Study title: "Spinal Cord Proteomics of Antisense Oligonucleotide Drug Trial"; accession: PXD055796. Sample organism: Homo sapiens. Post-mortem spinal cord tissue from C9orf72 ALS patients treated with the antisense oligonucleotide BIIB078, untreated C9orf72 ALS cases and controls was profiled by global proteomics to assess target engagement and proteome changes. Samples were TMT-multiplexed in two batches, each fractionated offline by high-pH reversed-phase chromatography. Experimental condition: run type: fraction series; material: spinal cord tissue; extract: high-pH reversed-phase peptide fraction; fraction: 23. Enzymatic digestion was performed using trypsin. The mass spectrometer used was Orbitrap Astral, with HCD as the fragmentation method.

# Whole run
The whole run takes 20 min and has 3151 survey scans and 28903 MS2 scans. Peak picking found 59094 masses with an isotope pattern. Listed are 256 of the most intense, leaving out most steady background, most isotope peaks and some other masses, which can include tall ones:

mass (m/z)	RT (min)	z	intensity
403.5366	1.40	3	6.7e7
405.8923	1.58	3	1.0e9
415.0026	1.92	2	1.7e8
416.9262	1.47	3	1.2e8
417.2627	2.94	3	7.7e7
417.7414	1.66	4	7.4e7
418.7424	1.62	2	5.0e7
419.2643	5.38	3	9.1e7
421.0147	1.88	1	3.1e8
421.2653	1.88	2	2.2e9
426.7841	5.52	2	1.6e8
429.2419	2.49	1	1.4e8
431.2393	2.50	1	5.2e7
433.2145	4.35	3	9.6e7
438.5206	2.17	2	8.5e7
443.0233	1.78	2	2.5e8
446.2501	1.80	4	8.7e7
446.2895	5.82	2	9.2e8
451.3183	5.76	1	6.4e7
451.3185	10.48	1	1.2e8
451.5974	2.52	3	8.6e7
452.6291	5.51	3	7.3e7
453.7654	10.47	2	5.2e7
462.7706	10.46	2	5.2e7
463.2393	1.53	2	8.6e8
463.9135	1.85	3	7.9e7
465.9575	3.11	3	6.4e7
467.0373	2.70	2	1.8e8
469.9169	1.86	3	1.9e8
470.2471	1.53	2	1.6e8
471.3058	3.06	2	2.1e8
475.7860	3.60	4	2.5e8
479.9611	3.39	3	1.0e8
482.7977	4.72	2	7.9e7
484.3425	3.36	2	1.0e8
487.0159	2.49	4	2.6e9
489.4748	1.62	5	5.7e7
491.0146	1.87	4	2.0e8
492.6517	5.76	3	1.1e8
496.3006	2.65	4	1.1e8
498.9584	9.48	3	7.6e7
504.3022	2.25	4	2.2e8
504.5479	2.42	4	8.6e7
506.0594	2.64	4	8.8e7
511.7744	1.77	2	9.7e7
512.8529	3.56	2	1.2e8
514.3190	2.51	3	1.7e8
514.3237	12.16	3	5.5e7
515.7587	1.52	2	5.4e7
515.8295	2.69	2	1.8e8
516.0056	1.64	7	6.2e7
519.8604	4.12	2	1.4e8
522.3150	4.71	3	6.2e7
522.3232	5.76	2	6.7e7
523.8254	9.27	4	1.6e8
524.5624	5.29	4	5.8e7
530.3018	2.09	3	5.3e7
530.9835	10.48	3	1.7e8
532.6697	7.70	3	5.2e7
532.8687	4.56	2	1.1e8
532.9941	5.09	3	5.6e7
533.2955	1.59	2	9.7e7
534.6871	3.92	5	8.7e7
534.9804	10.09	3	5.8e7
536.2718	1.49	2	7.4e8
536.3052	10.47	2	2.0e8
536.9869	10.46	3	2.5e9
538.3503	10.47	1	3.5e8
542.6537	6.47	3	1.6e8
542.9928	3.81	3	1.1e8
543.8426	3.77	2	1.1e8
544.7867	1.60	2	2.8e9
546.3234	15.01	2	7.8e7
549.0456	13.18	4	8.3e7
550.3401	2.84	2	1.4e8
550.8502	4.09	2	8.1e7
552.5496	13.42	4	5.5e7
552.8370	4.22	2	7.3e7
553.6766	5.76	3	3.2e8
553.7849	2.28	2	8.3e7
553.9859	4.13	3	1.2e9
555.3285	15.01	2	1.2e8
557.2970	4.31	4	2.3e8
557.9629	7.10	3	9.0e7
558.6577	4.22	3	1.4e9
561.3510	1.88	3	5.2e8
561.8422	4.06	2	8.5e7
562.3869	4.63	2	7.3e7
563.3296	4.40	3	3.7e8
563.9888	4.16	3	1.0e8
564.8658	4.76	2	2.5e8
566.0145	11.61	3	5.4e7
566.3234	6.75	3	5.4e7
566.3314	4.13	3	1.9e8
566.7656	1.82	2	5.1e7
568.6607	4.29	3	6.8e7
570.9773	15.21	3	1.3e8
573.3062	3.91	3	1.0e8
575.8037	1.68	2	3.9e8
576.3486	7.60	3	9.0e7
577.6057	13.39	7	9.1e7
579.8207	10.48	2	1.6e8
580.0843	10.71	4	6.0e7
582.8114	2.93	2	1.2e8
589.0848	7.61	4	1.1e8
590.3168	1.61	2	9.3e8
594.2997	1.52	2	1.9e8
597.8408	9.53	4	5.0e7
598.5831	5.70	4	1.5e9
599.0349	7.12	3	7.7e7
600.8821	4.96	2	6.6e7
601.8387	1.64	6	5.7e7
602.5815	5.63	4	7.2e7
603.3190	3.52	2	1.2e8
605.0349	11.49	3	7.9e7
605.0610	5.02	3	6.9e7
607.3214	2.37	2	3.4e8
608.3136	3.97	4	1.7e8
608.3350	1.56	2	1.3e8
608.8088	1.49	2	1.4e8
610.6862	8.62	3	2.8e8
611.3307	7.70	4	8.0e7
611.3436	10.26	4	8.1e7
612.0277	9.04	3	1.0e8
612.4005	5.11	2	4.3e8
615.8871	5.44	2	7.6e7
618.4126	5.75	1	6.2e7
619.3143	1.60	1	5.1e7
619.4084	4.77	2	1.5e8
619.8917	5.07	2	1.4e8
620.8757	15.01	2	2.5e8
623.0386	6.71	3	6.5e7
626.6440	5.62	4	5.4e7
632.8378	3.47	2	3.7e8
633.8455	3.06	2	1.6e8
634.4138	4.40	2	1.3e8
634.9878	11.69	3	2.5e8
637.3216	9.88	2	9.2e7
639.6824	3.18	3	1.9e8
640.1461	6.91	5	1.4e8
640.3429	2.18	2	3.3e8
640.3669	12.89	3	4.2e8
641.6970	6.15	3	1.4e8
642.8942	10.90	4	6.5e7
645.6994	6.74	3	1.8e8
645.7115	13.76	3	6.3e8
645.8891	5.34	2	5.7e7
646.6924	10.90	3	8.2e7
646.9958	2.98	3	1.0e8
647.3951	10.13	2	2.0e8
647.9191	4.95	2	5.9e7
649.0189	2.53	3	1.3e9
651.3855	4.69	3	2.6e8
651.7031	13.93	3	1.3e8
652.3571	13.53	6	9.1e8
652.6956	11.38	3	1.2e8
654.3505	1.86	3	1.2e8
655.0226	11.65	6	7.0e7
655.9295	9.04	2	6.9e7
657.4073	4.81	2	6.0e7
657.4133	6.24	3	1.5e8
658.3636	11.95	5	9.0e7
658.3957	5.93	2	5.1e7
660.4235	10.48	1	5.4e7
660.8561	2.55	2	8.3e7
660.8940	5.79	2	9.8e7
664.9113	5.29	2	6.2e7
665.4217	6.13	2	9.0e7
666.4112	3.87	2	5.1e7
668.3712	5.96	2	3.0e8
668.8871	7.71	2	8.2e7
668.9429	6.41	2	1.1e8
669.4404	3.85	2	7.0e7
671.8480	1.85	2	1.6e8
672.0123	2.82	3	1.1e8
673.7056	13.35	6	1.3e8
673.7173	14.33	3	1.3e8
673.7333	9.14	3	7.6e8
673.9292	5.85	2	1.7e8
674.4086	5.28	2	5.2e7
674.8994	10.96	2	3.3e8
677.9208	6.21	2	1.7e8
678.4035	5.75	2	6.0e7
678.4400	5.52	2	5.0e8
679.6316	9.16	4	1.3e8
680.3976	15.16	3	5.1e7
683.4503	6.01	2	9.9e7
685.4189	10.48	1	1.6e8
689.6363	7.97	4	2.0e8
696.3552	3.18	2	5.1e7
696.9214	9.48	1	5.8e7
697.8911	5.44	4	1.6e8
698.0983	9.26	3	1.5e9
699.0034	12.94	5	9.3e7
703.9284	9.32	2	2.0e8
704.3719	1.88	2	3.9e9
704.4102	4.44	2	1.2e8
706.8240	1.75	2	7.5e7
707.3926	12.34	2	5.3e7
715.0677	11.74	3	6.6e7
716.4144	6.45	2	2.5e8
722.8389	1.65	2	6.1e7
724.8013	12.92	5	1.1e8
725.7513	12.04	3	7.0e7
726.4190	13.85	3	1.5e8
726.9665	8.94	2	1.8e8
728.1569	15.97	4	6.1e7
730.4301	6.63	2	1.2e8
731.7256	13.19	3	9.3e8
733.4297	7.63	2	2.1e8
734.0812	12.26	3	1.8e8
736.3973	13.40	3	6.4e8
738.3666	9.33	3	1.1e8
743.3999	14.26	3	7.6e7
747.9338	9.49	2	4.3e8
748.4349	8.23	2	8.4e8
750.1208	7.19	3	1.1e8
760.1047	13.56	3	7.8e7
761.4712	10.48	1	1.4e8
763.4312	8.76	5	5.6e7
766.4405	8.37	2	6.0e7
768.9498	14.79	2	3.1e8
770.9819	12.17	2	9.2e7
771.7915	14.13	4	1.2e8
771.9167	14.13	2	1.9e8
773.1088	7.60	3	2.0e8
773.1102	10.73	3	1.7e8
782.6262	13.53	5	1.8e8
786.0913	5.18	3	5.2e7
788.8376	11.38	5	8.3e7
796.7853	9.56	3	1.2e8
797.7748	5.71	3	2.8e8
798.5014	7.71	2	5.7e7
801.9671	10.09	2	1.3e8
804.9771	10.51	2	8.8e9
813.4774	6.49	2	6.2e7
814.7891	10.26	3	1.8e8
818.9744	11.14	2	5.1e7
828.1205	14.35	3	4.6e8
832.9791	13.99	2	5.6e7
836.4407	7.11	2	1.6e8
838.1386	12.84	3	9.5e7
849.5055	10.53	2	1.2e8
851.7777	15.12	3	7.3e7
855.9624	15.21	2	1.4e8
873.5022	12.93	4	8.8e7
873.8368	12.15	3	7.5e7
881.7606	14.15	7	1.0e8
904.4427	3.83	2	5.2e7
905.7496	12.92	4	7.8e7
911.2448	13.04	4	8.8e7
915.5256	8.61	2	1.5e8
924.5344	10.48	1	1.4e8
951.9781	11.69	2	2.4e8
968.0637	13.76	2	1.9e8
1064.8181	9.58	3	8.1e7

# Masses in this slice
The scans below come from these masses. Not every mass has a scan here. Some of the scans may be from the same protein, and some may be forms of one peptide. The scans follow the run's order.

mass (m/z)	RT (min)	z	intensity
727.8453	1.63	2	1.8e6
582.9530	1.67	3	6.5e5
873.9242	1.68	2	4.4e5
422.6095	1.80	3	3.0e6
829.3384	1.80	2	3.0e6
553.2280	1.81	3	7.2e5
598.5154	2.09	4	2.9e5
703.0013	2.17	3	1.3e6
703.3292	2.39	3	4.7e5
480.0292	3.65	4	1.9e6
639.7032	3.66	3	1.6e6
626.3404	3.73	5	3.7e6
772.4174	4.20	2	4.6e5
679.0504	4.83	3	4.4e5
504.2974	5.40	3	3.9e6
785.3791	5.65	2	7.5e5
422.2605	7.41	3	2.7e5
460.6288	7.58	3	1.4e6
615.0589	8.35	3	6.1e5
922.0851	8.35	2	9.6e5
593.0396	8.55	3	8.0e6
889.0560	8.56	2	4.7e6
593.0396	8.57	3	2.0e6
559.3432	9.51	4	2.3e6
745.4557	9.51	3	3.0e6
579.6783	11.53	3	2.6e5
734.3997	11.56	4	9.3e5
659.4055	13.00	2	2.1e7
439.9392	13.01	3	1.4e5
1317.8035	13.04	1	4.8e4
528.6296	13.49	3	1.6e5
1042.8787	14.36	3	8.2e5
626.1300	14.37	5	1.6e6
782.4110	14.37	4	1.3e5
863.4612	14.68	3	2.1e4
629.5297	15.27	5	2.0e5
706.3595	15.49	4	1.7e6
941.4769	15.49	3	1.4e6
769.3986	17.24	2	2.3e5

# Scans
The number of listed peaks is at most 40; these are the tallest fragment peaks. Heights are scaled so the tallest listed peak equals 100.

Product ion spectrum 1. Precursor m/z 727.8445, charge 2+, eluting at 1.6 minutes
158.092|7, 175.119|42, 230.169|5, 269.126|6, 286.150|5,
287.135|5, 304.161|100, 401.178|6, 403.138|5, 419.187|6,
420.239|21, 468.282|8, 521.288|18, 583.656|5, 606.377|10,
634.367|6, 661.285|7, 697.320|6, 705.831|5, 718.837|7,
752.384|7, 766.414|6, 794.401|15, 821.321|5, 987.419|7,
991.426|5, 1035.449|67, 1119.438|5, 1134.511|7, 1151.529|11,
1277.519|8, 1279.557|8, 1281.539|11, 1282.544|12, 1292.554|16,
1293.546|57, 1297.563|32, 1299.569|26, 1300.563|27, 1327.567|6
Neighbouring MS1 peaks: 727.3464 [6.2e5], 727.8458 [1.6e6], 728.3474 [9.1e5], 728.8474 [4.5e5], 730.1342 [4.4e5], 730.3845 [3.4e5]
Explained peaks:
175.119 y1 +R
304.161 y2 +E
419.187 y3 +D
661.285 y5 +NQ
821.321 y6 +C(+57.02)
1035.449 y8 +TI
420.239 b1 +(+304.21)-D
521.288 b2 +T
634.367 b3 +I
794.401 b4 +C(+57.02)
1151.529 b7 +NQD
158.092 y1-NH3
286.150 y2-H2O
287.135 y2-NH3
401.178 y3-H2O
1134.511 b7-NH3
606.377 a3
718.837 prec-H2O++
403.138 C(+57.02)NQ internal
Top candidate: (+304.21)-DTIC(+57.02)NQDER - secure
Source protein: Coronin-1C (CORO1C, Q9ULV4)

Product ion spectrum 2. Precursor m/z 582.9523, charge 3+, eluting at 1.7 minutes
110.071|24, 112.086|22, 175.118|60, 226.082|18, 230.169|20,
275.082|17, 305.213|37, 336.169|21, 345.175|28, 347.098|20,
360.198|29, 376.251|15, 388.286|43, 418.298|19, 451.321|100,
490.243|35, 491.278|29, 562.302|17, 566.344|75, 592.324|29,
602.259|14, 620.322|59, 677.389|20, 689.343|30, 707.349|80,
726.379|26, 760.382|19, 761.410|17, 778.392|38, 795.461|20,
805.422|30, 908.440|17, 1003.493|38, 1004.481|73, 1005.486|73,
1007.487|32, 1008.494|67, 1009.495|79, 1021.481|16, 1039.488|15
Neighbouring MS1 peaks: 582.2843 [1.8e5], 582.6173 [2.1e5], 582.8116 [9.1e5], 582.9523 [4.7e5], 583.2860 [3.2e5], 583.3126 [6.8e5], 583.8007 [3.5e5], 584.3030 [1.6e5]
Explained peaks:
451.321 y1 +K(+304.21)
566.344 y2 +D
726.379 y3 +C(+57.02)
376.251 b1 +(+304.21)-A
491.278 b2 +D
620.322 b3 +E
707.349 b4 +S
778.392 b5 +A
1021.481 b7 +EN
689.343 b4-H2O
760.382 b5-H2O
592.324 a3
305.213 tag ion
Top candidate: (+304.21)-ADESAENC(+57.02)DK(+304.21) - secure
Source protein: Albumin (ALB, P02768)

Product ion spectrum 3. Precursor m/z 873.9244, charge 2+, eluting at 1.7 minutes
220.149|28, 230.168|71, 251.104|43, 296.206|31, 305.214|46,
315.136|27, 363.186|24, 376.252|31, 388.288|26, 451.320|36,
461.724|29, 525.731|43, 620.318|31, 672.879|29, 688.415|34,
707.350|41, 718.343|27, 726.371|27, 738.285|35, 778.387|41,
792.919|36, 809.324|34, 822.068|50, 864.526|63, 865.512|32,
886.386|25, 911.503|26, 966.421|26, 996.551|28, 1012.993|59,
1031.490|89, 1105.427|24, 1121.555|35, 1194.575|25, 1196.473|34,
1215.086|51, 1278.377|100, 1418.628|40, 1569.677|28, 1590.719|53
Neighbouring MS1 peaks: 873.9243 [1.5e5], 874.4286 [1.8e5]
The same neutral mass as scan 2, in a different charge state and at about the same time. The peaks in common include that scan's b1, b3, b4, b5, y1 and y3.
Explained peaks:
451.320 y1 +K(+304.21)
726.371 y3 +C(+57.02)D
376.252 b1 +(+304.21)-A
620.318 b3 +DE
707.350 b4 +S
778.387 b5 +A
305.214 tag ion
Top candidate: (+304.21)-ADESAENC(+57.02)DK(+304.21) - favoured
Source protein: Albumin (ALB, P02768), if the peptide is right

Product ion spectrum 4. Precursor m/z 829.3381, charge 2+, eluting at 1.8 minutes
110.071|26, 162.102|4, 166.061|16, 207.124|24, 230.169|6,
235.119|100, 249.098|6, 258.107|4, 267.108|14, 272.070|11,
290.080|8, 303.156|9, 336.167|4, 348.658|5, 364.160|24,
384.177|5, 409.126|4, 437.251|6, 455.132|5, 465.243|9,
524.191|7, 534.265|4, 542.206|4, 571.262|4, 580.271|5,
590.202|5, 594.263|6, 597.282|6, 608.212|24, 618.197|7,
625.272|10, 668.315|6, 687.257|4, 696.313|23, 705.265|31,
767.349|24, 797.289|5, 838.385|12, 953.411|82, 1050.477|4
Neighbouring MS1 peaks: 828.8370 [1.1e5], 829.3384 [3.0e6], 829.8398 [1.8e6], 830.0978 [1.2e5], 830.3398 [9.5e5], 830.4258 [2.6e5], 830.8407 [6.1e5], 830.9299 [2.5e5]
Explained peaks:
608.212 y4
705.265 y5 +P
465.243 b1 +(+304.21)-C(+57.02)
625.272 b2 +C(+57.02)
696.313 b3 +A
767.349 b4 +A
838.385 b5 +A
953.411 b6 +D
594.263 b8++ +PH
590.202 y4-H2O
687.257 y5-H2O
437.251 a1
597.282 a2
668.315 a3
207.124 PH-CO internal
235.119 PH internal
249.098 HE-H2O internal
258.107 AAD internal
267.108 HE internal
272.070 EC(+57.02)-H2O internal
290.080 EC(+57.02) internal
364.160 PHE internal
524.191 PHEC(+57.02) internal
110.071 Imm-H
Top candidate: (+304.21)-C(+57.02)C(+57.02)AAADPHEC(+57.02)Y - secure
Source protein: Albumin (ALB, P02768)

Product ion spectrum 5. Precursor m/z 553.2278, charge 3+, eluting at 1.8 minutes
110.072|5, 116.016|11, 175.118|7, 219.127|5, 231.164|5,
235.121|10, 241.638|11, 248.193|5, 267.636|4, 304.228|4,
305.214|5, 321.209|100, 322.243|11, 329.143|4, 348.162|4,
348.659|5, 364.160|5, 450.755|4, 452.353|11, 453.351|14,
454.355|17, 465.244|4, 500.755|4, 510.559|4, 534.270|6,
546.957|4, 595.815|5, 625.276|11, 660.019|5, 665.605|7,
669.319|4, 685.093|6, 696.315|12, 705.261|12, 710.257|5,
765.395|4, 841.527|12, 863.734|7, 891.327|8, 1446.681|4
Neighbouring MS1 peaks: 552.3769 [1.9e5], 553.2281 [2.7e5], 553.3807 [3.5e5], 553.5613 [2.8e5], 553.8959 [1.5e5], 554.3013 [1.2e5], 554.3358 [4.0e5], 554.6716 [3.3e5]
The same neutral mass as scan 4, at another charge and at about the same time. The peaks in common include that scan's b1, b2, b3 and y5.
Explained peaks:
705.261 y5
891.327 y7 +AD
465.244 b1 +(+304.21)-C(+57.02)
625.276 b2 +C(+57.02)
696.315 b3 +A
110.072 Imm-H
305.214 tag ion
Top candidate: (+304.21)-C(+57.02)C(+57.02)AAADPHEC(+57.02)Y - favoured
Source protein: Albumin (ALB, P02768), if the peptide is right

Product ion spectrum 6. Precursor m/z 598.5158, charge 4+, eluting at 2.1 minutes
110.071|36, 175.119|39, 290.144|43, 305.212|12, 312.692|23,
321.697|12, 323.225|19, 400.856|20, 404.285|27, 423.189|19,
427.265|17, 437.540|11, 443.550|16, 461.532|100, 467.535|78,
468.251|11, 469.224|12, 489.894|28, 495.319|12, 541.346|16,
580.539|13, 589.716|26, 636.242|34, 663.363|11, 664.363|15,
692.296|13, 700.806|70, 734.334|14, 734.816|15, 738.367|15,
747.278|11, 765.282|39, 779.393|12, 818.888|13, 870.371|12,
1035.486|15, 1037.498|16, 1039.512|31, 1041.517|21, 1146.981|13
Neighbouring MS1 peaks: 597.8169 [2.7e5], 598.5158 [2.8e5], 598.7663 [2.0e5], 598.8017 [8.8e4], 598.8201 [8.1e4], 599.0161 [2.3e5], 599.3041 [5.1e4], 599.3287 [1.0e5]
Explained peaks:
175.119 y1 +R
290.144 y2 +D
636.242 y5 +C(+57.02)AD
765.282 y6 +E
404.285 b1 +(+304.21)-V
541.346 b2 +H
321.697 b3++ +T
700.806 b9++
467.535 b9+++
747.278 y6-H2O
312.692 b3-H2O++
110.071 Imm-H
305.212 tag ion
Top candidate: (+304.21)-VHTEC(+57.02)C(+57.02)HGDLLEC(+57.02)ADDR - secure
Source protein: Albumin (ALB, P02768)

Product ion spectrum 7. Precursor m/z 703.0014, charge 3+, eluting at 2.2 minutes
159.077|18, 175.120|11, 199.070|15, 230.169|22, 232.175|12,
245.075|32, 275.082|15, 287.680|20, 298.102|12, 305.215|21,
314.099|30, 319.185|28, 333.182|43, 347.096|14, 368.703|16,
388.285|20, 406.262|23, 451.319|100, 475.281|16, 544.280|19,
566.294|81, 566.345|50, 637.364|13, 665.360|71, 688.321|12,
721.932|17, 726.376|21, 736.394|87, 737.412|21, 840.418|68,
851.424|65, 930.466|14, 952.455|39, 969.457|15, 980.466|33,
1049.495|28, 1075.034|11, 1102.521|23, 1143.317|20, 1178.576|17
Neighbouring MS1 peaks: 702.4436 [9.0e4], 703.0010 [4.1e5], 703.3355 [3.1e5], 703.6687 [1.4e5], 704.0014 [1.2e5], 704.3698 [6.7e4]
Relative to scan 2, this peptide measures about 360.15 Da heavier. The peaks in common include scan 2's y1, y2 and y3. Moved by the same mass: that scan's b1 to 736.394 (b4 here), b2 to 851.424 (b5 here), b3 to 980.466 (b6 here).
Explained peaks:
451.319 y1 +K(+304.21)
566.345 y2 +D
726.376 y3 +C(+57.02)
840.418 y4 +N
969.457 y5 +E
406.262 b1 +(+304.21)-T
566.294 b2 +C(+57.02)
665.360 b3 +V
736.394 b4 +A
851.424 b5 +D
980.466 b6 +E
1049.495 b7-H2O
637.364 a3
159.077 SA internal
245.075 DE internal
275.082 NC(+57.02) internal
305.215 tag ion
Top candidate: (+304.21)-TC(+57.02)VADESAENC(+57.02)DK(+304.21) - secure
Source protein: Albumin (ALB, P02768)

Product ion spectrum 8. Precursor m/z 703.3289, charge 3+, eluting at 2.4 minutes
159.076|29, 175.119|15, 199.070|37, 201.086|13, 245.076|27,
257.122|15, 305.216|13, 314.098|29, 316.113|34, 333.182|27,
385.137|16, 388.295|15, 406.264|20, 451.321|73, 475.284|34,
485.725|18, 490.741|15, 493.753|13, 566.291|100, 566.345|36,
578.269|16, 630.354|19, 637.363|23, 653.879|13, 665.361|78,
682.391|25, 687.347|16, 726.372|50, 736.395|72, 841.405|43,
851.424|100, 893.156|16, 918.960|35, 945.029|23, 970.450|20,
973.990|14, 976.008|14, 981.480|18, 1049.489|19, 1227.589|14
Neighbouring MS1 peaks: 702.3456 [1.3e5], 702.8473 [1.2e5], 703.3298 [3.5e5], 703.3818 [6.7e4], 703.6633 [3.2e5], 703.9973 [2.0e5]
Against scan 7, this peptide measures about 0.98 Da heavier. The peaks in common include that scan's b1, b2, b3, b4, b5, y1, y2 and y3. Shifted by that mass: that scan's y4 to 841.405, y5 to 970.450.
Explained peaks:
451.321 y1 +K(+304.21)
566.345 y2 +D
726.372 y3 +C(+57.02)
841.405 y4 +N(+0.98)
970.450 y5 +E
485.725 y5++
406.264 b1 +(+304.21)-T
566.291 b2 +C(+57.02)
665.361 b3 +V
736.395 b4 +A
851.424 b5 +D
1049.489 b7-H2O
637.363 a3
159.076 SA internal
201.086 AE internal
245.076 DE internal
316.113 ADE internal
305.216 tag ion
Top candidate: (+304.21)-TC(+57.02)VADESAEN(+0.98)C(+57.02)DK(+304.21) - secure
Source protein: Albumin (ALB, P02768)

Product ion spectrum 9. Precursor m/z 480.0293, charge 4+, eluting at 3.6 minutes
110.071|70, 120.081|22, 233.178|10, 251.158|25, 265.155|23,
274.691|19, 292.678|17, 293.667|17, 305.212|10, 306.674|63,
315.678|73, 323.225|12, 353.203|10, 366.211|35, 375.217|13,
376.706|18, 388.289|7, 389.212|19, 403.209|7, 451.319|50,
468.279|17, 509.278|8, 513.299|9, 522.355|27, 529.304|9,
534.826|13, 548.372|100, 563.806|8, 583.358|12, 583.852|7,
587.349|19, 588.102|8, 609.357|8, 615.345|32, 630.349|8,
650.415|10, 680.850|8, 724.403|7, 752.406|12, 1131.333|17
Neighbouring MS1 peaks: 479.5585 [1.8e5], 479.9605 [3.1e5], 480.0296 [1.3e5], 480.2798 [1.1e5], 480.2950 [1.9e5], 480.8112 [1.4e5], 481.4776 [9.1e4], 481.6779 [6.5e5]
Explained peaks:
451.319 y1 +K(+304.21)
522.355 y2 +A
650.415 y3 +Q
534.826 y7++
583.358 y8++ +P
468.279 b1 +(+304.21)-Y
615.345 b2 +F
752.406 b3 +H
376.706 b3++
509.278 b6++ +PPA
587.349 a2
724.403 a3
403.209 HPPA internal
110.071 Imm-H
120.081 Imm-F
305.212 tag ion
Top candidate: (+304.21)-YFHPPAHLQAK(+304.21) - secure
Source protein: Muscleblind-like protein 1 (MBNL1, Q9NR56) (or a close relative)

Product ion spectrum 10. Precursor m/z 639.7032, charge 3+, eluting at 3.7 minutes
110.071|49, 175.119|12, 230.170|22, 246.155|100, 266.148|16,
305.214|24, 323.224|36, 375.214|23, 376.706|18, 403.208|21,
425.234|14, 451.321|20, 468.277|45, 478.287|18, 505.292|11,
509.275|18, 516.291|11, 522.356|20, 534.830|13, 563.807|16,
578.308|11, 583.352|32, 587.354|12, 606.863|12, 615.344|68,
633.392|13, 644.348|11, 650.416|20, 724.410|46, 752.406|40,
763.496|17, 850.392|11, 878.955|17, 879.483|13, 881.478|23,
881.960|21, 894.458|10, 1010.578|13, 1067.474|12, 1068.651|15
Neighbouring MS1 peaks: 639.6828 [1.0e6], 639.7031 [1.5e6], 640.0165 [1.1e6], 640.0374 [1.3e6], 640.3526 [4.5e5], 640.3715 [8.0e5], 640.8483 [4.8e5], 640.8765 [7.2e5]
Same neutral mass as scan 9, at another charge and at about the same time. The peaks in common include scan 9's b3, b3++, b6++, y1, y2, y3, y7++ and y8++.
Explained peaks:
451.321 y1 +K(+304.21)
522.356 y2 +A
650.416 y3 +Q
763.496 y4 +L
1068.651 y7 +PAH
534.830 y7++
583.352 y8++ +P
468.277 b1 +(+304.21)-Y
615.344 b2 +F
752.406 b3 +H
376.706 b3++
425.234 b4++ +P
509.275 b6++ +PA
633.392 y3-NH3
587.354 a2
724.410 a3
266.148 PPA internal
403.208 HPPA internal
516.291 PPAHL internal
644.348 PPAHLQ internal
110.071 Imm-H
305.214 tag ion
Top candidate: (+304.21)-YFHPPAHLQAK(+304.21) - secure
Source protein: Muscleblind-like protein 1 (MBNL1, Q9NR56) (or a close relative)

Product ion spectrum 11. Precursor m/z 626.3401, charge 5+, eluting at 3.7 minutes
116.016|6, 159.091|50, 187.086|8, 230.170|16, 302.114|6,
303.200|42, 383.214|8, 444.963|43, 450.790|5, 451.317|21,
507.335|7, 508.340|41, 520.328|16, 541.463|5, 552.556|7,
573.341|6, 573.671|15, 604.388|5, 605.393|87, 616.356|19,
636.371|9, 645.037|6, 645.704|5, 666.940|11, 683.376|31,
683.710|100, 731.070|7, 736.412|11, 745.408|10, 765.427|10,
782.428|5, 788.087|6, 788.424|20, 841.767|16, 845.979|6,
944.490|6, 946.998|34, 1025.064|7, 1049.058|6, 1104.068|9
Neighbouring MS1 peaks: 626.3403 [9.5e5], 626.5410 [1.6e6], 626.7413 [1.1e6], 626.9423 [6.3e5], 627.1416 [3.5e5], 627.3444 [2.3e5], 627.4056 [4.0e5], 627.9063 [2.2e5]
Explained peaks:
451.317 y1 +K(+304.21)
508.340 y2 +G
605.393 y3 +P
303.200 y3++
765.427 y4 +C(+57.02)
383.214 y4++
450.790 b2++ +(+304.21)-YK(+304.21)
666.940 b3++ +K(+304.21)
444.963 b3+++
520.328 b5+++ +PE
573.671 b6+++ +C(+57.02)
616.356 b7+++ +Q
1025.064 b9++ +SD
683.710 b9+++
788.424 b11+++ +WQ
841.767 b12+++ +C(+57.02)
302.114 DW internal
159.091 Imm-W
Top candidate: (+304.21)-YK(+304.21)K(+304.21)PEC(+57.02)QSDWQC(+57.02)PGK(+304.21) - secure
Source protein: Antileukoproteinase (SLPI, P03973)

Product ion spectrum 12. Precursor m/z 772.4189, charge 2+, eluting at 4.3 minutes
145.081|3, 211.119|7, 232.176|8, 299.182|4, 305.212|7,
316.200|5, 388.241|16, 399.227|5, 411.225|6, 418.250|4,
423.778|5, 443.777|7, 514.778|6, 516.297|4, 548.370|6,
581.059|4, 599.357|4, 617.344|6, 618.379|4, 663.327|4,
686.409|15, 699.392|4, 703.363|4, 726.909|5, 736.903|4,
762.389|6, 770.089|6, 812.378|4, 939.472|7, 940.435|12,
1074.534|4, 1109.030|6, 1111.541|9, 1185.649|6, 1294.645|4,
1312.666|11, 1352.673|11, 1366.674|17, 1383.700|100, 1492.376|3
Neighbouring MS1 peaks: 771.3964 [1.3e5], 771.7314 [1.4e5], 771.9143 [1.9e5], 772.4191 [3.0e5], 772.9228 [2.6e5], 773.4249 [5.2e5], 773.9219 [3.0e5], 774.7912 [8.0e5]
Explained peaks: no assignments
Top candidate: no peptide assigned

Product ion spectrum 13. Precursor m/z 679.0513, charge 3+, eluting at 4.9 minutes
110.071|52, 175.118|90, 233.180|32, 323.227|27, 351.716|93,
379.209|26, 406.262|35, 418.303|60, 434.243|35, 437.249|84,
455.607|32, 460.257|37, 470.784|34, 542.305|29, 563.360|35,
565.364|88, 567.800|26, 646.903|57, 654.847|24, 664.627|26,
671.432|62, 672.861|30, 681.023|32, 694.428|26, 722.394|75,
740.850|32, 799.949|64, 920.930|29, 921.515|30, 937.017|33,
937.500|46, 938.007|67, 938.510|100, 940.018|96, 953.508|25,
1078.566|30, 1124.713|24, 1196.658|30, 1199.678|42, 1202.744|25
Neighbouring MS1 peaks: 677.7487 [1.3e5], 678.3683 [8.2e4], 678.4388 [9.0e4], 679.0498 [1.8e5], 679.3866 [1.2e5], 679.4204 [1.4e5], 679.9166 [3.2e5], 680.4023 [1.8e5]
Explained peaks:
175.118 y1 +R
437.249 y3 +VY
565.364 b2 +(+304.21)-LF
351.716 b3++ +H
799.949 b11++
470.784 b5-NH3++
110.071 Imm-H
Top candidate: (+304.21)-LFHVRPVTQTDVYR - probable
Source protein: Rho-associated protein kinase 2 (ROCK2, O75116)

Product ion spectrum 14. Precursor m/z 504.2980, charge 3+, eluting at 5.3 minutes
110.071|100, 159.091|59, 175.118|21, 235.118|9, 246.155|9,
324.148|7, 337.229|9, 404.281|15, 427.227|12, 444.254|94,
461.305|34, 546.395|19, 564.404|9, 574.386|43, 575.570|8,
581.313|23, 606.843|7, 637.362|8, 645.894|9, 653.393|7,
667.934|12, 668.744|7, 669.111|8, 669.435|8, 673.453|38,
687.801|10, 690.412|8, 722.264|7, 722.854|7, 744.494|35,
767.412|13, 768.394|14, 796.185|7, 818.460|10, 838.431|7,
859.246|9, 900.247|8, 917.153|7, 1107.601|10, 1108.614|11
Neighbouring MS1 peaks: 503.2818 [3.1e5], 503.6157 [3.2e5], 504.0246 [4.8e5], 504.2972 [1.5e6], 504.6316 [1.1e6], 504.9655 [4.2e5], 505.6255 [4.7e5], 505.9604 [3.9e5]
Explained peaks:
175.118 y1 +R
246.155 y2 +A
444.254 y4 +PT
581.313 y5 +H
838.431 y7 +AW
1107.601 y10 +GIV
404.281 b1 +(+304.21)-V
461.305 b2 +G
574.386 b3 +I
673.453 b4 +V
744.494 b5 +A
427.227 y4-NH3
546.395 a3
235.118 HP internal
110.071 Imm-H
159.091 Imm-W
1108.614 y10 13C
Top candidate: (+304.21)-VGIVAWHPTAR - secure
Source protein: Coronin-1C (CORO1C, Q9ULV4)

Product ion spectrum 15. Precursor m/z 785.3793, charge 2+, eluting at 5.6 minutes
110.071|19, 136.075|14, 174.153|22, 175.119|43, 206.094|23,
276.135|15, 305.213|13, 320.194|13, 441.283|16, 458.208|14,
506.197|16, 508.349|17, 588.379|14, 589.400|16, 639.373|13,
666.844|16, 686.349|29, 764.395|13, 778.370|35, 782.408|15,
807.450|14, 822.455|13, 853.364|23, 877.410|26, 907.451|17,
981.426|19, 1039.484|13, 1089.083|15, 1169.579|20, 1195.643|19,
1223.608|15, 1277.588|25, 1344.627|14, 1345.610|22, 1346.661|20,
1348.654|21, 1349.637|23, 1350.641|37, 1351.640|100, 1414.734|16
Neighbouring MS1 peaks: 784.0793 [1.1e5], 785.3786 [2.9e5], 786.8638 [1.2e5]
Explained peaks: no assignments
Top candidate: no peptide assigned

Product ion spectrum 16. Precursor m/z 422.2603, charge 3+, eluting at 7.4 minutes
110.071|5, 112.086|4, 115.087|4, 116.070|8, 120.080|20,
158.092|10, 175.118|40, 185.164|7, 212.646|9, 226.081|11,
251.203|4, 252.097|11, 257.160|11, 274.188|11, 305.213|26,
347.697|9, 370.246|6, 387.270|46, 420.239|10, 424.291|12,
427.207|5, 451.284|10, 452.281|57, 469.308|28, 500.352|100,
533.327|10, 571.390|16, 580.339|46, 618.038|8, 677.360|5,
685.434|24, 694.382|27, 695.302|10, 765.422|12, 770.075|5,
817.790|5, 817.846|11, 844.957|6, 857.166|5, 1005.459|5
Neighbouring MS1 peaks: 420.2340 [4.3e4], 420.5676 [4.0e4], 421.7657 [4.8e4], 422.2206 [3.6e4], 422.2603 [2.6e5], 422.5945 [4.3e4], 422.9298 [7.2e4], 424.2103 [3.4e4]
Explained peaks:
175.118 y1 +R
274.188 y2 +V
387.270 y3 +L
500.352 y4 +L
571.390 y5 +A
685.434 y6 +N
452.281 b1 +(+304.21)-F
580.339 b2 +Q
694.382 b3 +N
765.422 b4 +A
158.092 y1-NH3
257.160 y2-NH3
370.246 y3-NH3
677.360 b3-NH3
112.086 Imm-R-NH3
120.080 Imm-F
305.213 tag ion
Top candidate: (+304.21)-FQNALLVR - favoured / (+304.21)-FQNALIVR - outside chance
The I/L forms fit the peaks equally well.
Source protein: Albumin (ALB, P02768)

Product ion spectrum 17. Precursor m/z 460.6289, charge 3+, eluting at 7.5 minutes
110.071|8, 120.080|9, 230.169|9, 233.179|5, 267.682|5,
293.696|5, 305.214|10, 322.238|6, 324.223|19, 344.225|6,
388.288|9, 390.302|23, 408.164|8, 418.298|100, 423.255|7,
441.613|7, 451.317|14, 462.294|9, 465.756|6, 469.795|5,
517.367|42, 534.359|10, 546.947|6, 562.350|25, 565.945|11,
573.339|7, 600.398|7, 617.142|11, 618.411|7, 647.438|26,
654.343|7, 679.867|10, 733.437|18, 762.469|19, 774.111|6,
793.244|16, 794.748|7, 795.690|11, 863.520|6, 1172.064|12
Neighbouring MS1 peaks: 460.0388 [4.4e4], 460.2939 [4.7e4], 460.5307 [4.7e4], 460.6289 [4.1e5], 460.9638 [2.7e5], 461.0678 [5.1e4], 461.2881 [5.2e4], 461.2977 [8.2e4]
Explained peaks:
451.317 y1 +K(+304.21)
534.359 y2 +T(-18.01)
267.682 y2++
647.438 y3 +L
324.223 y3++
762.469 y4 +D
863.520 y5 +T
418.298 b1 +(+304.21)-L
517.367 b2 +V
618.411 b3 +T
733.437 b4 +D
423.255 y5-H2O++
600.398 b3-H2O
390.302 a1
305.214 tag ion
Top candidate: (+304.21)-LVTDLT(-18.01)K(+304.21) - probable
Source protein: Albumin (ALB, P02768)

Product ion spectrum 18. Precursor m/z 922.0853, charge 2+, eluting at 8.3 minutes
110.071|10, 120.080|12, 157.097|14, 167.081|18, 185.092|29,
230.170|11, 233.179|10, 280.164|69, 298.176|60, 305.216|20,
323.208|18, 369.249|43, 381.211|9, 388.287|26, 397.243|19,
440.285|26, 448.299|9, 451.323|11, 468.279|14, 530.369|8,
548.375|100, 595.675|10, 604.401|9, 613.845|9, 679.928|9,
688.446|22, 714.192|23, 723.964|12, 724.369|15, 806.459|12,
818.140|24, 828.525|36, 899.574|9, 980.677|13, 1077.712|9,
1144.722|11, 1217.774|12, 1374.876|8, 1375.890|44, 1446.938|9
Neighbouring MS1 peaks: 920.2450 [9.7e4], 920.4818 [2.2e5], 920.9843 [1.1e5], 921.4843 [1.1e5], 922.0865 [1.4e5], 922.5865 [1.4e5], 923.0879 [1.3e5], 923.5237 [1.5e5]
Explained peaks:
451.323 y1 +K(+304.21)
548.375 y2 +P
980.677 y3 +K(+304.21)
604.401 y5++ +LN
1077.712 y4-NH3
305.216 tag ion
Top candidate: (+304.21)-MSLLNK(+304.21)PK(+304.21) - secure
Source protein: Small nuclear ribonucleoprotein Sm D2 (SNRPD2, P62316)

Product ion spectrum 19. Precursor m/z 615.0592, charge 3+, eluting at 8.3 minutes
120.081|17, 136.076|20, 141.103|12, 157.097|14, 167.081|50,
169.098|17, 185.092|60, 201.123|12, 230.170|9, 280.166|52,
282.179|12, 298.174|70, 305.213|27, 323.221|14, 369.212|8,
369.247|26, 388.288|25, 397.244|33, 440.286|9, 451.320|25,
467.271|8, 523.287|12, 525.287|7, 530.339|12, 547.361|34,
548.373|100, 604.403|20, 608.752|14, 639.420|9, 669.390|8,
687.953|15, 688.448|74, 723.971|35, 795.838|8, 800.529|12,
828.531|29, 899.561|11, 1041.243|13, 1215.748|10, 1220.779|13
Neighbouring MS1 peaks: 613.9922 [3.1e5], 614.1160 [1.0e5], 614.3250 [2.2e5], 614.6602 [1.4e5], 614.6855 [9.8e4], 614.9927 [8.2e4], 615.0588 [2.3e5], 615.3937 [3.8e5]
Same neutral mass as scan 18, at another charge and at about the same time. Recurring here: that scan's y1, y2 and y5++.
Explained peaks:
451.320 y1 +K(+304.21)
548.373 y2 +P
604.403 y5++ +LNK(+304.21)
523.287 b2 +(+304.21)-MS
305.213 tag ion
Top candidate: (+304.21)-MSLLNK(+304.21)PK(+304.21) - secure
Source protein: Small nuclear ribonucleoprotein Sm D2 (SNRPD2, P62316)

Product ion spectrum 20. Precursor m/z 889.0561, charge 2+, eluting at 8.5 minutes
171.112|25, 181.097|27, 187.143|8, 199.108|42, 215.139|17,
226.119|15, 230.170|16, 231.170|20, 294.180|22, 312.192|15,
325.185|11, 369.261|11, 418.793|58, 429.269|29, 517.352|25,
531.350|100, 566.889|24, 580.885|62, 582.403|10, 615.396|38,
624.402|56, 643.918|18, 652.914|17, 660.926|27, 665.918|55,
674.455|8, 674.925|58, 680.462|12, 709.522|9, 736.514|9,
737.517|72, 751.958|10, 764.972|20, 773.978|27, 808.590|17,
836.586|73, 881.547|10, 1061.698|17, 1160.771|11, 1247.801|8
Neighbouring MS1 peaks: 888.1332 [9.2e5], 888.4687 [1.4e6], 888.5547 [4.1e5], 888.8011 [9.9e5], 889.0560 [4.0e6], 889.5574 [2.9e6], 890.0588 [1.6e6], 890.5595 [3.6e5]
Explained peaks:
231.170 y2 +LV
429.269 y4 +PT
737.517 b1 +(+304.21)-K(+304.21)
836.586 b2 +V
1061.698 b4 +PQ
1160.771 b5 +V
580.885 b5++
1247.801 b6 +S
624.402 b6++
674.925 b7++ +T
773.978 b9++ +PT
615.396 b6-H2O++
665.918 b7-H2O++
764.972 b9-H2O++
709.522 a1
808.590 a2
171.112 TP-CO internal
181.097 TP-H2O internal
187.143 TL-CO internal
199.108 TP internal
215.139 TL internal
226.119 PQ internal
294.180 PTL-H2O internal
312.192 PTL internal
325.185 VPQ internal
Top candidate: (+304.21)-K(+304.21)VPQVSTPTLV - secure
Source protein: Albumin (ALB, P02768)

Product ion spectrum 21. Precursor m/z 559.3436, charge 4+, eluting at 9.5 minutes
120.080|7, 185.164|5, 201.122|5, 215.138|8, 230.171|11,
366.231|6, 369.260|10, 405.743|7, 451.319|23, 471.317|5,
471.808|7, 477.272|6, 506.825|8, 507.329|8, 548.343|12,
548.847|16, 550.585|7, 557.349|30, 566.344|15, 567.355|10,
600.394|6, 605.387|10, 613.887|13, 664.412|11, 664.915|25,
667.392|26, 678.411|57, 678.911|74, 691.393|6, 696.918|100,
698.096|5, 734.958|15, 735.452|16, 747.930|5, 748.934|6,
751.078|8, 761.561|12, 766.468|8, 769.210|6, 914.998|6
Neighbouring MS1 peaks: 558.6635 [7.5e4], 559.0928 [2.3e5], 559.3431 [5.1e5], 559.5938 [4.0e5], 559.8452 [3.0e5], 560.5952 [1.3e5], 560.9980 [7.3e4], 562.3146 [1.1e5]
Explained peaks:
451.319 y1 +K(+304.21)
566.344 y2 +D
667.392 y3 +T
766.468 y4 +V
369.260 b1++ +(+304.21)-K(+304.21)
506.825 b4++ +FGA
557.349 b5++ +T
613.887 b6++ +L
678.411 b7++ +E
734.958 b8++ +I
548.343 y2-H2O
120.080 Imm-F
507.329 b4++ 13C
678.911 b7++ 13C
Top candidate: (+304.21)-K(+304.21)FGATLEIVTDK(+304.21) - secure
Source protein: Eukaryotic peptide chain release factor subunit 1 (ETF1, P62495)

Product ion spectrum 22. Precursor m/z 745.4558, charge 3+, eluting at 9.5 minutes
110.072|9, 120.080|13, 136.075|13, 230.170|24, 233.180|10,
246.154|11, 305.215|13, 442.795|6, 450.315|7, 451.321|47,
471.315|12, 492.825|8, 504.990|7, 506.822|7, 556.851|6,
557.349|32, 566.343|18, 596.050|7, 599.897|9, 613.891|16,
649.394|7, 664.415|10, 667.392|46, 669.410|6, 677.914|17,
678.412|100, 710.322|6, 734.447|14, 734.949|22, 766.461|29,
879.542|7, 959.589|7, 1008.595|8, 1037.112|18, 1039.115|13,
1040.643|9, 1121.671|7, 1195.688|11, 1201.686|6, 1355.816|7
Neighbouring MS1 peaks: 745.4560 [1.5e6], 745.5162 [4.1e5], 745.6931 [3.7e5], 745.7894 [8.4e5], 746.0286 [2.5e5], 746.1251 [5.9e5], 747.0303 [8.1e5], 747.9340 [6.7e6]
Same neutral mass as scan 21, in a different charge state and at about the same time. Shared peaks include scan 21's b5++, b6++, b7++, b8++, y1, y2, y3 and y4.
Explained peaks:
451.321 y1 +K(+304.21)
566.343 y2 +D
667.392 y3 +T
766.461 y4 +V
879.542 y5 +I
1008.595 y6 +E
1121.671 y7 +L
442.795 b2++ +(+304.21)-K(+304.21)F
506.822 b4++ +GA
557.349 b5++ +T
613.891 b6++ +L
1355.816 b7 +E
678.412 b7++
734.949 b8++ +I
669.410 b7-H2O++
120.080 Imm-F
305.215 tag ion
Top candidate: (+304.21)-K(+304.21)FGATLEIVTDK(+304.21) - secure
Source protein: Eukaryotic peptide chain release factor subunit 1 (ETF1, P62495)

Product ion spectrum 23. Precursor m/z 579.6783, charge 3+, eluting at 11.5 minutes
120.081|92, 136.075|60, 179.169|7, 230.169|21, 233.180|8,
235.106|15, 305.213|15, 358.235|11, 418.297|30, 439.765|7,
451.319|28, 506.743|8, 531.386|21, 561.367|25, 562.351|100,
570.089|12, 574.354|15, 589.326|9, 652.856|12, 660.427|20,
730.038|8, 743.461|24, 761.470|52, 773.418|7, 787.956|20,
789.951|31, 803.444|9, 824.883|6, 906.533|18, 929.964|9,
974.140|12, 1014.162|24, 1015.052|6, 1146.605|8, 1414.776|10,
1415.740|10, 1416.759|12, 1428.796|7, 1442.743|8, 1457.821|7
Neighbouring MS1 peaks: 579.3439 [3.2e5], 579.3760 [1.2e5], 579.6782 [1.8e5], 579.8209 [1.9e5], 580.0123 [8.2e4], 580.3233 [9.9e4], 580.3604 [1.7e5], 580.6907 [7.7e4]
Explained peaks: no assignments
Top candidate: unidentified

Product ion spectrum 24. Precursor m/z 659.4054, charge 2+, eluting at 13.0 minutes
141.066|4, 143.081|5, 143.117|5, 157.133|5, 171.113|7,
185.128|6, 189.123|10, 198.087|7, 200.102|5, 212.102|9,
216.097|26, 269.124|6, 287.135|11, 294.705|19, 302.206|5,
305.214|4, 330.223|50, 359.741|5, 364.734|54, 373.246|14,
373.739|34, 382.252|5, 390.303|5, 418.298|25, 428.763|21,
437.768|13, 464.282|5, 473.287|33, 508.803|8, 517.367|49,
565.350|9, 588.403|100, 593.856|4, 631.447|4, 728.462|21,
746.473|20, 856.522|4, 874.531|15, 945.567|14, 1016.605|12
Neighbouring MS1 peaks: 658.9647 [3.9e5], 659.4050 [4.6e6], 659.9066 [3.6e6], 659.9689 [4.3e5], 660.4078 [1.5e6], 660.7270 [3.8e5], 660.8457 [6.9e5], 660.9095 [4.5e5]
Explained peaks:
189.123 y2 +GL
302.206 y3 +L
373.246 y4 +A
418.298 b1 +(+304.21)-L
517.367 b2 +V
588.403 b3 +A
746.473 b5 +AS
874.531 b6 +Q
945.567 b7 +A
1016.605 b8 +A
171.113 y2-H2O
728.462 b5-H2O
856.522 b6-H2O
390.303 a1
143.081 AA internal
157.133 AL-CO internal
185.128 AL internal
198.087 SQ-H2O internal
200.102 QA internal
216.097 SQ internal
269.124 ASQ-H2O internal
287.135 ASQ internal
305.214 tag ion
Top candidate: (+304.21)-LVAASQAALGL - secure
Source protein: Albumin (ALB, P02768)

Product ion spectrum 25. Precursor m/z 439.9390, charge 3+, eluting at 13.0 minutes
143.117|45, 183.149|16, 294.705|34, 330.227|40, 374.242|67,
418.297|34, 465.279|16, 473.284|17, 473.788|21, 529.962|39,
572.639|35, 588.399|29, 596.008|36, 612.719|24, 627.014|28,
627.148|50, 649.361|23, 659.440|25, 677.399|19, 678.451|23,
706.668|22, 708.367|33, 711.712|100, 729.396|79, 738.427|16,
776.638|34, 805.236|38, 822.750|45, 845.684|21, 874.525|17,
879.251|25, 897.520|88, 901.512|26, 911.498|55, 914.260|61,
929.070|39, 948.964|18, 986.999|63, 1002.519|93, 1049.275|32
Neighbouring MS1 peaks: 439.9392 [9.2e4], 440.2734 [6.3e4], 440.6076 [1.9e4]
Same neutral mass as scan 24, at another charge and at about the same time. Shared peaks include scan 24's b1, b3 and b6.
Explained peaks:
418.297 b1 +(+304.21)-L
588.399 b3 +VA
659.440 b4 +A
874.525 b6 +SQ
Top candidate: (+304.21)-LVAASQAALGL - probable
Source protein: Albumin (ALB, P02768)

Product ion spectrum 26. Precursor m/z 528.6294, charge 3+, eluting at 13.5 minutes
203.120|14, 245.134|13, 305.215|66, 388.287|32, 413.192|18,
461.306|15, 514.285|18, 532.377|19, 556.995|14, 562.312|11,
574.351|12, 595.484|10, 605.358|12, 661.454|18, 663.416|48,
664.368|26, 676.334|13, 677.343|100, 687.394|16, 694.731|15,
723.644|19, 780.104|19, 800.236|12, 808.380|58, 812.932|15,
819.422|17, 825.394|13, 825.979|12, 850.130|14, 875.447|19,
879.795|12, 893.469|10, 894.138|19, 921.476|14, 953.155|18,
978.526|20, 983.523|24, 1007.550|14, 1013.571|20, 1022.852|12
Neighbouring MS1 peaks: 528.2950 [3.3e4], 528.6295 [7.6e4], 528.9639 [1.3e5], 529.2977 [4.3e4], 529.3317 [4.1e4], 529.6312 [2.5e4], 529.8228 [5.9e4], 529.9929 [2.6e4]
Explained peaks: no assignments
Top candidate: unassigned

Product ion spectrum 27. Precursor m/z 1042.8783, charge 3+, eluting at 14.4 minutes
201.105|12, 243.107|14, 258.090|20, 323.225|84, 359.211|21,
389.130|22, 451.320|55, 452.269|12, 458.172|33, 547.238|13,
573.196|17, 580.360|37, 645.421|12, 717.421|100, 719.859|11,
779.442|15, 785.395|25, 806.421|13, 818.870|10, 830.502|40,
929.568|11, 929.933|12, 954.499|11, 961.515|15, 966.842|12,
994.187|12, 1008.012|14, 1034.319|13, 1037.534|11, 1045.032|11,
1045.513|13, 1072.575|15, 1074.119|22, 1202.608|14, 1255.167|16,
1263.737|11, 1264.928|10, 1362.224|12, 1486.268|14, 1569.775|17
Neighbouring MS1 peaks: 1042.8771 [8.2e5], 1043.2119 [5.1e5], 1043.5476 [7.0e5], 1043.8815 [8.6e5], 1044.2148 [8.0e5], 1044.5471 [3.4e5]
Explained peaks:
451.320 y1 +K(+304.21)
580.360 y2 +E
717.421 y3 +H
359.211 y3++
830.502 y4 +L
929.568 y5 +V
779.442 y10++
1569.775 b11
1072.575 y6-NH3
458.172 PC(+57.02)AE internal
573.196 PC(+57.02)AED internal
Top candidate: (+304.21)-MPC(+57.02)AEDYLSVVLNQLC(+57.02)VLHEK(+304.21) - probable
Source protein: Albumin (ALB, P02768)

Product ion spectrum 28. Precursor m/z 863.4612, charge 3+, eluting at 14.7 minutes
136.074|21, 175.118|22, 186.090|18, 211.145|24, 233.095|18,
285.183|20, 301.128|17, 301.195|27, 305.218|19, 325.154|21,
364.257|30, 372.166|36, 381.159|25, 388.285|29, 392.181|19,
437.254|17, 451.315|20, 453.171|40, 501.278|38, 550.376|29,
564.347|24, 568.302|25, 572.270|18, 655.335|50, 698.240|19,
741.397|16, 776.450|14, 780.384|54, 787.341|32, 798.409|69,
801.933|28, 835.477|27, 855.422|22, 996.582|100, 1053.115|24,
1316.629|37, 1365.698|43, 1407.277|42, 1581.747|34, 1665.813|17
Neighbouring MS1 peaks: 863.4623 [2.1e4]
Explained peaks: no assignments
Top candidate: unknown

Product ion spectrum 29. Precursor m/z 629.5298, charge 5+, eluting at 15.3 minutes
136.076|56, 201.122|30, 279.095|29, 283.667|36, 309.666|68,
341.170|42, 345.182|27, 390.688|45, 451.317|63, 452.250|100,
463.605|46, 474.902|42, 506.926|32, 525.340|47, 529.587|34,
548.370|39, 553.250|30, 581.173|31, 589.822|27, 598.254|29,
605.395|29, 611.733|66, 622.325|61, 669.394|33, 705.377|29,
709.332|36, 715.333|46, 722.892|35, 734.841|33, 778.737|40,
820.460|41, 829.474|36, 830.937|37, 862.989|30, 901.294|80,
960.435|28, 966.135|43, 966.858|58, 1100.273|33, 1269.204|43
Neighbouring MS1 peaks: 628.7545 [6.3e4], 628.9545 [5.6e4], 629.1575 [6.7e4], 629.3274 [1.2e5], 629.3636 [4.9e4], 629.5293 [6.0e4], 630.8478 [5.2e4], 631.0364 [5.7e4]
Explained peaks:
451.317 y1 +K(+304.21)
722.892 y9++
452.250 b1 +(+304.21)-M(+15.99)
709.332 b3 +PC(+57.02)
820.460 y11-NH3++
960.435 b6-CH4SO
136.076 Imm-Y
Top candidate: (+304.21)-M(+15.99)PC(+57.02)AEDYLSVVLNQLC(+57.02)VLHEK(+304.21) picked at isotope +1 - uncertain
Source protein: Albumin (ALB, P02768), if the peptide is right

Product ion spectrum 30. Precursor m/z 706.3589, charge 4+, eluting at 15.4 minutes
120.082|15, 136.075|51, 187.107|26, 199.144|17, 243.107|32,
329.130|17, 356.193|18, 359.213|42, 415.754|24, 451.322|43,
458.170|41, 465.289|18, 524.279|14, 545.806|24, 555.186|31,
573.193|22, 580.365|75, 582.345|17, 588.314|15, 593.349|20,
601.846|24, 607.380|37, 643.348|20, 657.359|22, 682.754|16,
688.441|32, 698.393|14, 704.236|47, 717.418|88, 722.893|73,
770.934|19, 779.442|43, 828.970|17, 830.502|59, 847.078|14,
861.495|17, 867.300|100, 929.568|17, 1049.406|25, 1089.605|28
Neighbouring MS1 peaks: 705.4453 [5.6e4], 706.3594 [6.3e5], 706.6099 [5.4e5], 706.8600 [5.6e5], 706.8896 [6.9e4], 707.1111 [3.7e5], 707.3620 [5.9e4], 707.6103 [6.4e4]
Relative to scan 27, the neutral mass is about 304.21 Da lighter. The peaks in common include that scan's y1, y2, y3, y3++, y4, y5 and y10++.
Explained peaks:
451.322 y1 +K(+304.21)
580.365 y2 +E
717.418 y3 +H
359.213 y3++
830.502 y4 +L
415.754 y4++
929.568 y5 +V
465.289 y5++
1089.605 y6 +C(+57.02)
601.846 y7++ +L
722.893 y9++ +NQ
779.442 y10++ +L
828.970 y11++ +V
704.236 b6
867.300 b7 +Y
657.359 y8-NH3++
770.934 y10-NH3++
1049.406 b9-H2O
187.107 SV internal
199.144 VV internal
243.107 NQ internal
329.130 PC(+57.02)A internal
356.193 LNQ internal
458.170 PC(+57.02)AE internal
573.193 PC(+57.02)AED internal
136.075 Imm-Y
Top candidate: MPC(+57.02)AEDYLSVVLNQLC(+57.02)VLHEK(+304.21) - secure
Source protein: Albumin (ALB, P02768)

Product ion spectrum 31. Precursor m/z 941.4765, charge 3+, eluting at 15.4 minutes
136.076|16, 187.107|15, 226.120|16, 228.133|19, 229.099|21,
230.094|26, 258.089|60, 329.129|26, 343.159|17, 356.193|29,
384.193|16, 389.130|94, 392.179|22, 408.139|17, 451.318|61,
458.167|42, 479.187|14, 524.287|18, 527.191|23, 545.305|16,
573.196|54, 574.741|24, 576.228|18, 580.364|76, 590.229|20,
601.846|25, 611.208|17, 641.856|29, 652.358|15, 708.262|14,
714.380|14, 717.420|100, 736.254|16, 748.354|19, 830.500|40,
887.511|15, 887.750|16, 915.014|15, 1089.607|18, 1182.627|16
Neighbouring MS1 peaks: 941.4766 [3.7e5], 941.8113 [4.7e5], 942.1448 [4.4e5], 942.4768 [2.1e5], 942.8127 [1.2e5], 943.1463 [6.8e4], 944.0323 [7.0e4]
The same neutral mass as scan 30, at another charge and at about the same time. Shared peaks include scan 30's y1, y2, y3, y4, y6 and y7++.
Explained peaks:
451.318 y1 +K(+304.21)
580.364 y2 +E
717.420 y3 +H
830.500 y4 +L
1089.607 y6 +C(+57.02)V
545.305 y6++
601.846 y7++ +L
229.099 b2 +MP
389.130 b3 +C(+57.02)
714.380 y9-NH3++
187.107 SV internal
228.133 LN internal
230.094 PC(+57.02)-CO internal
258.089 PC(+57.02) internal
329.129 PC(+57.02)A internal
356.193 LNQ internal
392.179 DYL internal
408.139 EDY internal
458.167 PC(+57.02)AE internal
573.196 PC(+57.02)AED internal
736.254 PC(+57.02)AEDY internal
136.076 Imm-Y
Top candidate: MPC(+57.02)AEDYLSVVLNQLC(+57.02)VLHEK(+304.21) - probable
Source protein: Albumin (ALB, P02768)

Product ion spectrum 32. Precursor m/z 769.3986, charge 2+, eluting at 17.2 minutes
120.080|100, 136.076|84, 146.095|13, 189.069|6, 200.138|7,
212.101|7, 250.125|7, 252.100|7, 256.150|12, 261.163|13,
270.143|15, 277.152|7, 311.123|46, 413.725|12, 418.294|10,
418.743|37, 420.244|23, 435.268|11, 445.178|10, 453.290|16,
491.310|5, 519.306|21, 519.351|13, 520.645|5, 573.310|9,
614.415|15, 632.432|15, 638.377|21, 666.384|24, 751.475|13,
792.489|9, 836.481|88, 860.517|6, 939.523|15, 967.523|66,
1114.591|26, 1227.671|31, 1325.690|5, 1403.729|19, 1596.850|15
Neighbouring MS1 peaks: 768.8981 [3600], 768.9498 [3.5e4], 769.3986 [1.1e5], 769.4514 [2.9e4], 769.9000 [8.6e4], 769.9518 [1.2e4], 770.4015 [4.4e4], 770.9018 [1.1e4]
Explained peaks:
311.123 y2 +YE
420.244 b1 +(+304.21)-D
519.306 b2 +V
666.384 b3 +F
836.481 b5 +LG
967.523 b6 +M
1114.591 b7 +F
1227.671 b8 +L
491.310 a2
638.377 a3
939.523 a6
189.069 GM internal
277.152 LY internal
120.080 Imm-F
136.076 Imm-Y
Top candidate: (+304.21)-DVFLGMFLYE - secure
Source protein: Albumin (ALB, P02768)

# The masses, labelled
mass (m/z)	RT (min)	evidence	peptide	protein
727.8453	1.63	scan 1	(+304.21)-DTIC(+57.02)NQDER	CORO1C
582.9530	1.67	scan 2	(+304.21)-ADESAENC(+57.02)DK(+304.21)	ALB
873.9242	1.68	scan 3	(+304.21)-ADESAENC(+57.02)DK(+304.21) (uncertain)	ALB, if the peptide is right
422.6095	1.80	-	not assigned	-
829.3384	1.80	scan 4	(+304.21)-C(+57.02)C(+57.02)AAADPHEC(+57.02)Y	ALB
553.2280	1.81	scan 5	(+304.21)-C(+57.02)C(+57.02)AAADPHEC(+57.02)Y (uncertain)	ALB, if the peptide is right
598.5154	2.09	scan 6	(+304.21)-VHTEC(+57.02)C(+57.02)HGDLLEC(+57.02)ADDR	ALB
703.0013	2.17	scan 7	(+304.21)-TC(+57.02)VADESAENC(+57.02)DK(+304.21)	ALB
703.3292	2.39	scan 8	(+304.21)-TC(+57.02)VADESAEN(+0.98)C(+57.02)DK(+304.21)	ALB
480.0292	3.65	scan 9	(+304.21)-YFHPPAHLQAK(+304.21)	MBNL1 (or a close relative)
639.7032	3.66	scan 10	(+304.21)-YFHPPAHLQAK(+304.21)	MBNL1 (or a close relative)
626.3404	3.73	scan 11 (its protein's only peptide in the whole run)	(+304.21)-YK(+304.21)K(+304.21)PEC(+57.02)QSDWQC(+57.02)PGK(+304.21)	SLPI (rests on one peptide)
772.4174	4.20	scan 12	not assigned	-
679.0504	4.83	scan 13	(+304.21)-LFHVRPVTQTDVYR	ROCK2
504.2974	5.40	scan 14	(+304.21)-VGIVAWHPTAR	CORO1C
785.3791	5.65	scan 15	not assigned	-
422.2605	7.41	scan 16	(+304.21)-FQNALLVR (I or L uncertain)	ALB
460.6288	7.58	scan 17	(+304.21)-LVTDLT(-18.01)K(+304.21)	ALB
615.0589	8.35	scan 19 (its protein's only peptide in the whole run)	(+304.21)-MSLLNK(+304.21)PK(+304.21)	SNRPD2 (rests on one peptide)
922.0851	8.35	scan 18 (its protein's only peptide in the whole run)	(+304.21)-MSLLNK(+304.21)PK(+304.21)	SNRPD2 (rests on one peptide)
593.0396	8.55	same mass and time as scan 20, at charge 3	(+304.21)-K(+304.21)VPQVSTPTLV	ALB
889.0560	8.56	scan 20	(+304.21)-K(+304.21)VPQVSTPTLV	ALB
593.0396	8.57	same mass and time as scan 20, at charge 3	(+304.21)-K(+304.21)VPQVSTPTLV	ALB
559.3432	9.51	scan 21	(+304.21)-K(+304.21)FGATLEIVTDK(+304.21)	ETF1
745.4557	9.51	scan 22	(+304.21)-K(+304.21)FGATLEIVTDK(+304.21)	ETF1
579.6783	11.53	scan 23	not assigned	-
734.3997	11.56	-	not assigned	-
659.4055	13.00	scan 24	(+304.21)-LVAASQAALGL	ALB
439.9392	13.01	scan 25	(+304.21)-LVAASQAALGL	ALB
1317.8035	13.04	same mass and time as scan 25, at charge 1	(+304.21)-LVAASQAALGL	ALB
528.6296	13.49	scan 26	not assigned	-
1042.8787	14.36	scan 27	(+304.21)-MPC(+57.02)AEDYLSVVLNQLC(+57.02)VLHEK(+304.21)	ALB
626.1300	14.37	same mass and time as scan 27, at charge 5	(+304.21)-MPC(+57.02)AEDYLSVVLNQLC(+57.02)VLHEK(+304.21)	ALB
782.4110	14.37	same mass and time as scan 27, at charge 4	(+304.21)-MPC(+57.02)AEDYLSVVLNQLC(+57.02)VLHEK(+304.21)	ALB
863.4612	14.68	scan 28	not assigned	-
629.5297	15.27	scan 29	(+304.21)-M(+15.99)PC(+57.02)AEDYLSVVLNQLC(+57.02)VLHEK(+304.21) picked at isotope +1 (only a guess)	ALB, if the peptide is right
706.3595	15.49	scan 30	MPC(+57.02)AEDYLSVVLNQLC(+57.02)VLHEK(+304.21)	ALB
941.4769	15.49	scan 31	MPC(+57.02)AEDYLSVVLNQLC(+57.02)VLHEK(+304.21)	ALB
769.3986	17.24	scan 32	(+304.21)-DVFLGMFLYE	ALB

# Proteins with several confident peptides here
- Scans 1 and 14: 2 peptides of Coronin-1C (CORO1C, Q9ULV4). These scans cover residues 133-143 and 453-461 of its 474 residues.
- Scans 2, 4, 6, 7, 8, 16, 17, 20, 24, 25, 27, 30, 31 and 32: 10 peptides of Albumin (ALB, P02768). These scans cover residues 76-88, 258-281, 348-357, 384-394, 427-434, 438-448, 470-490 and 599-609 of its 609 residues. Scans 3, 5 and 29 may belong here too.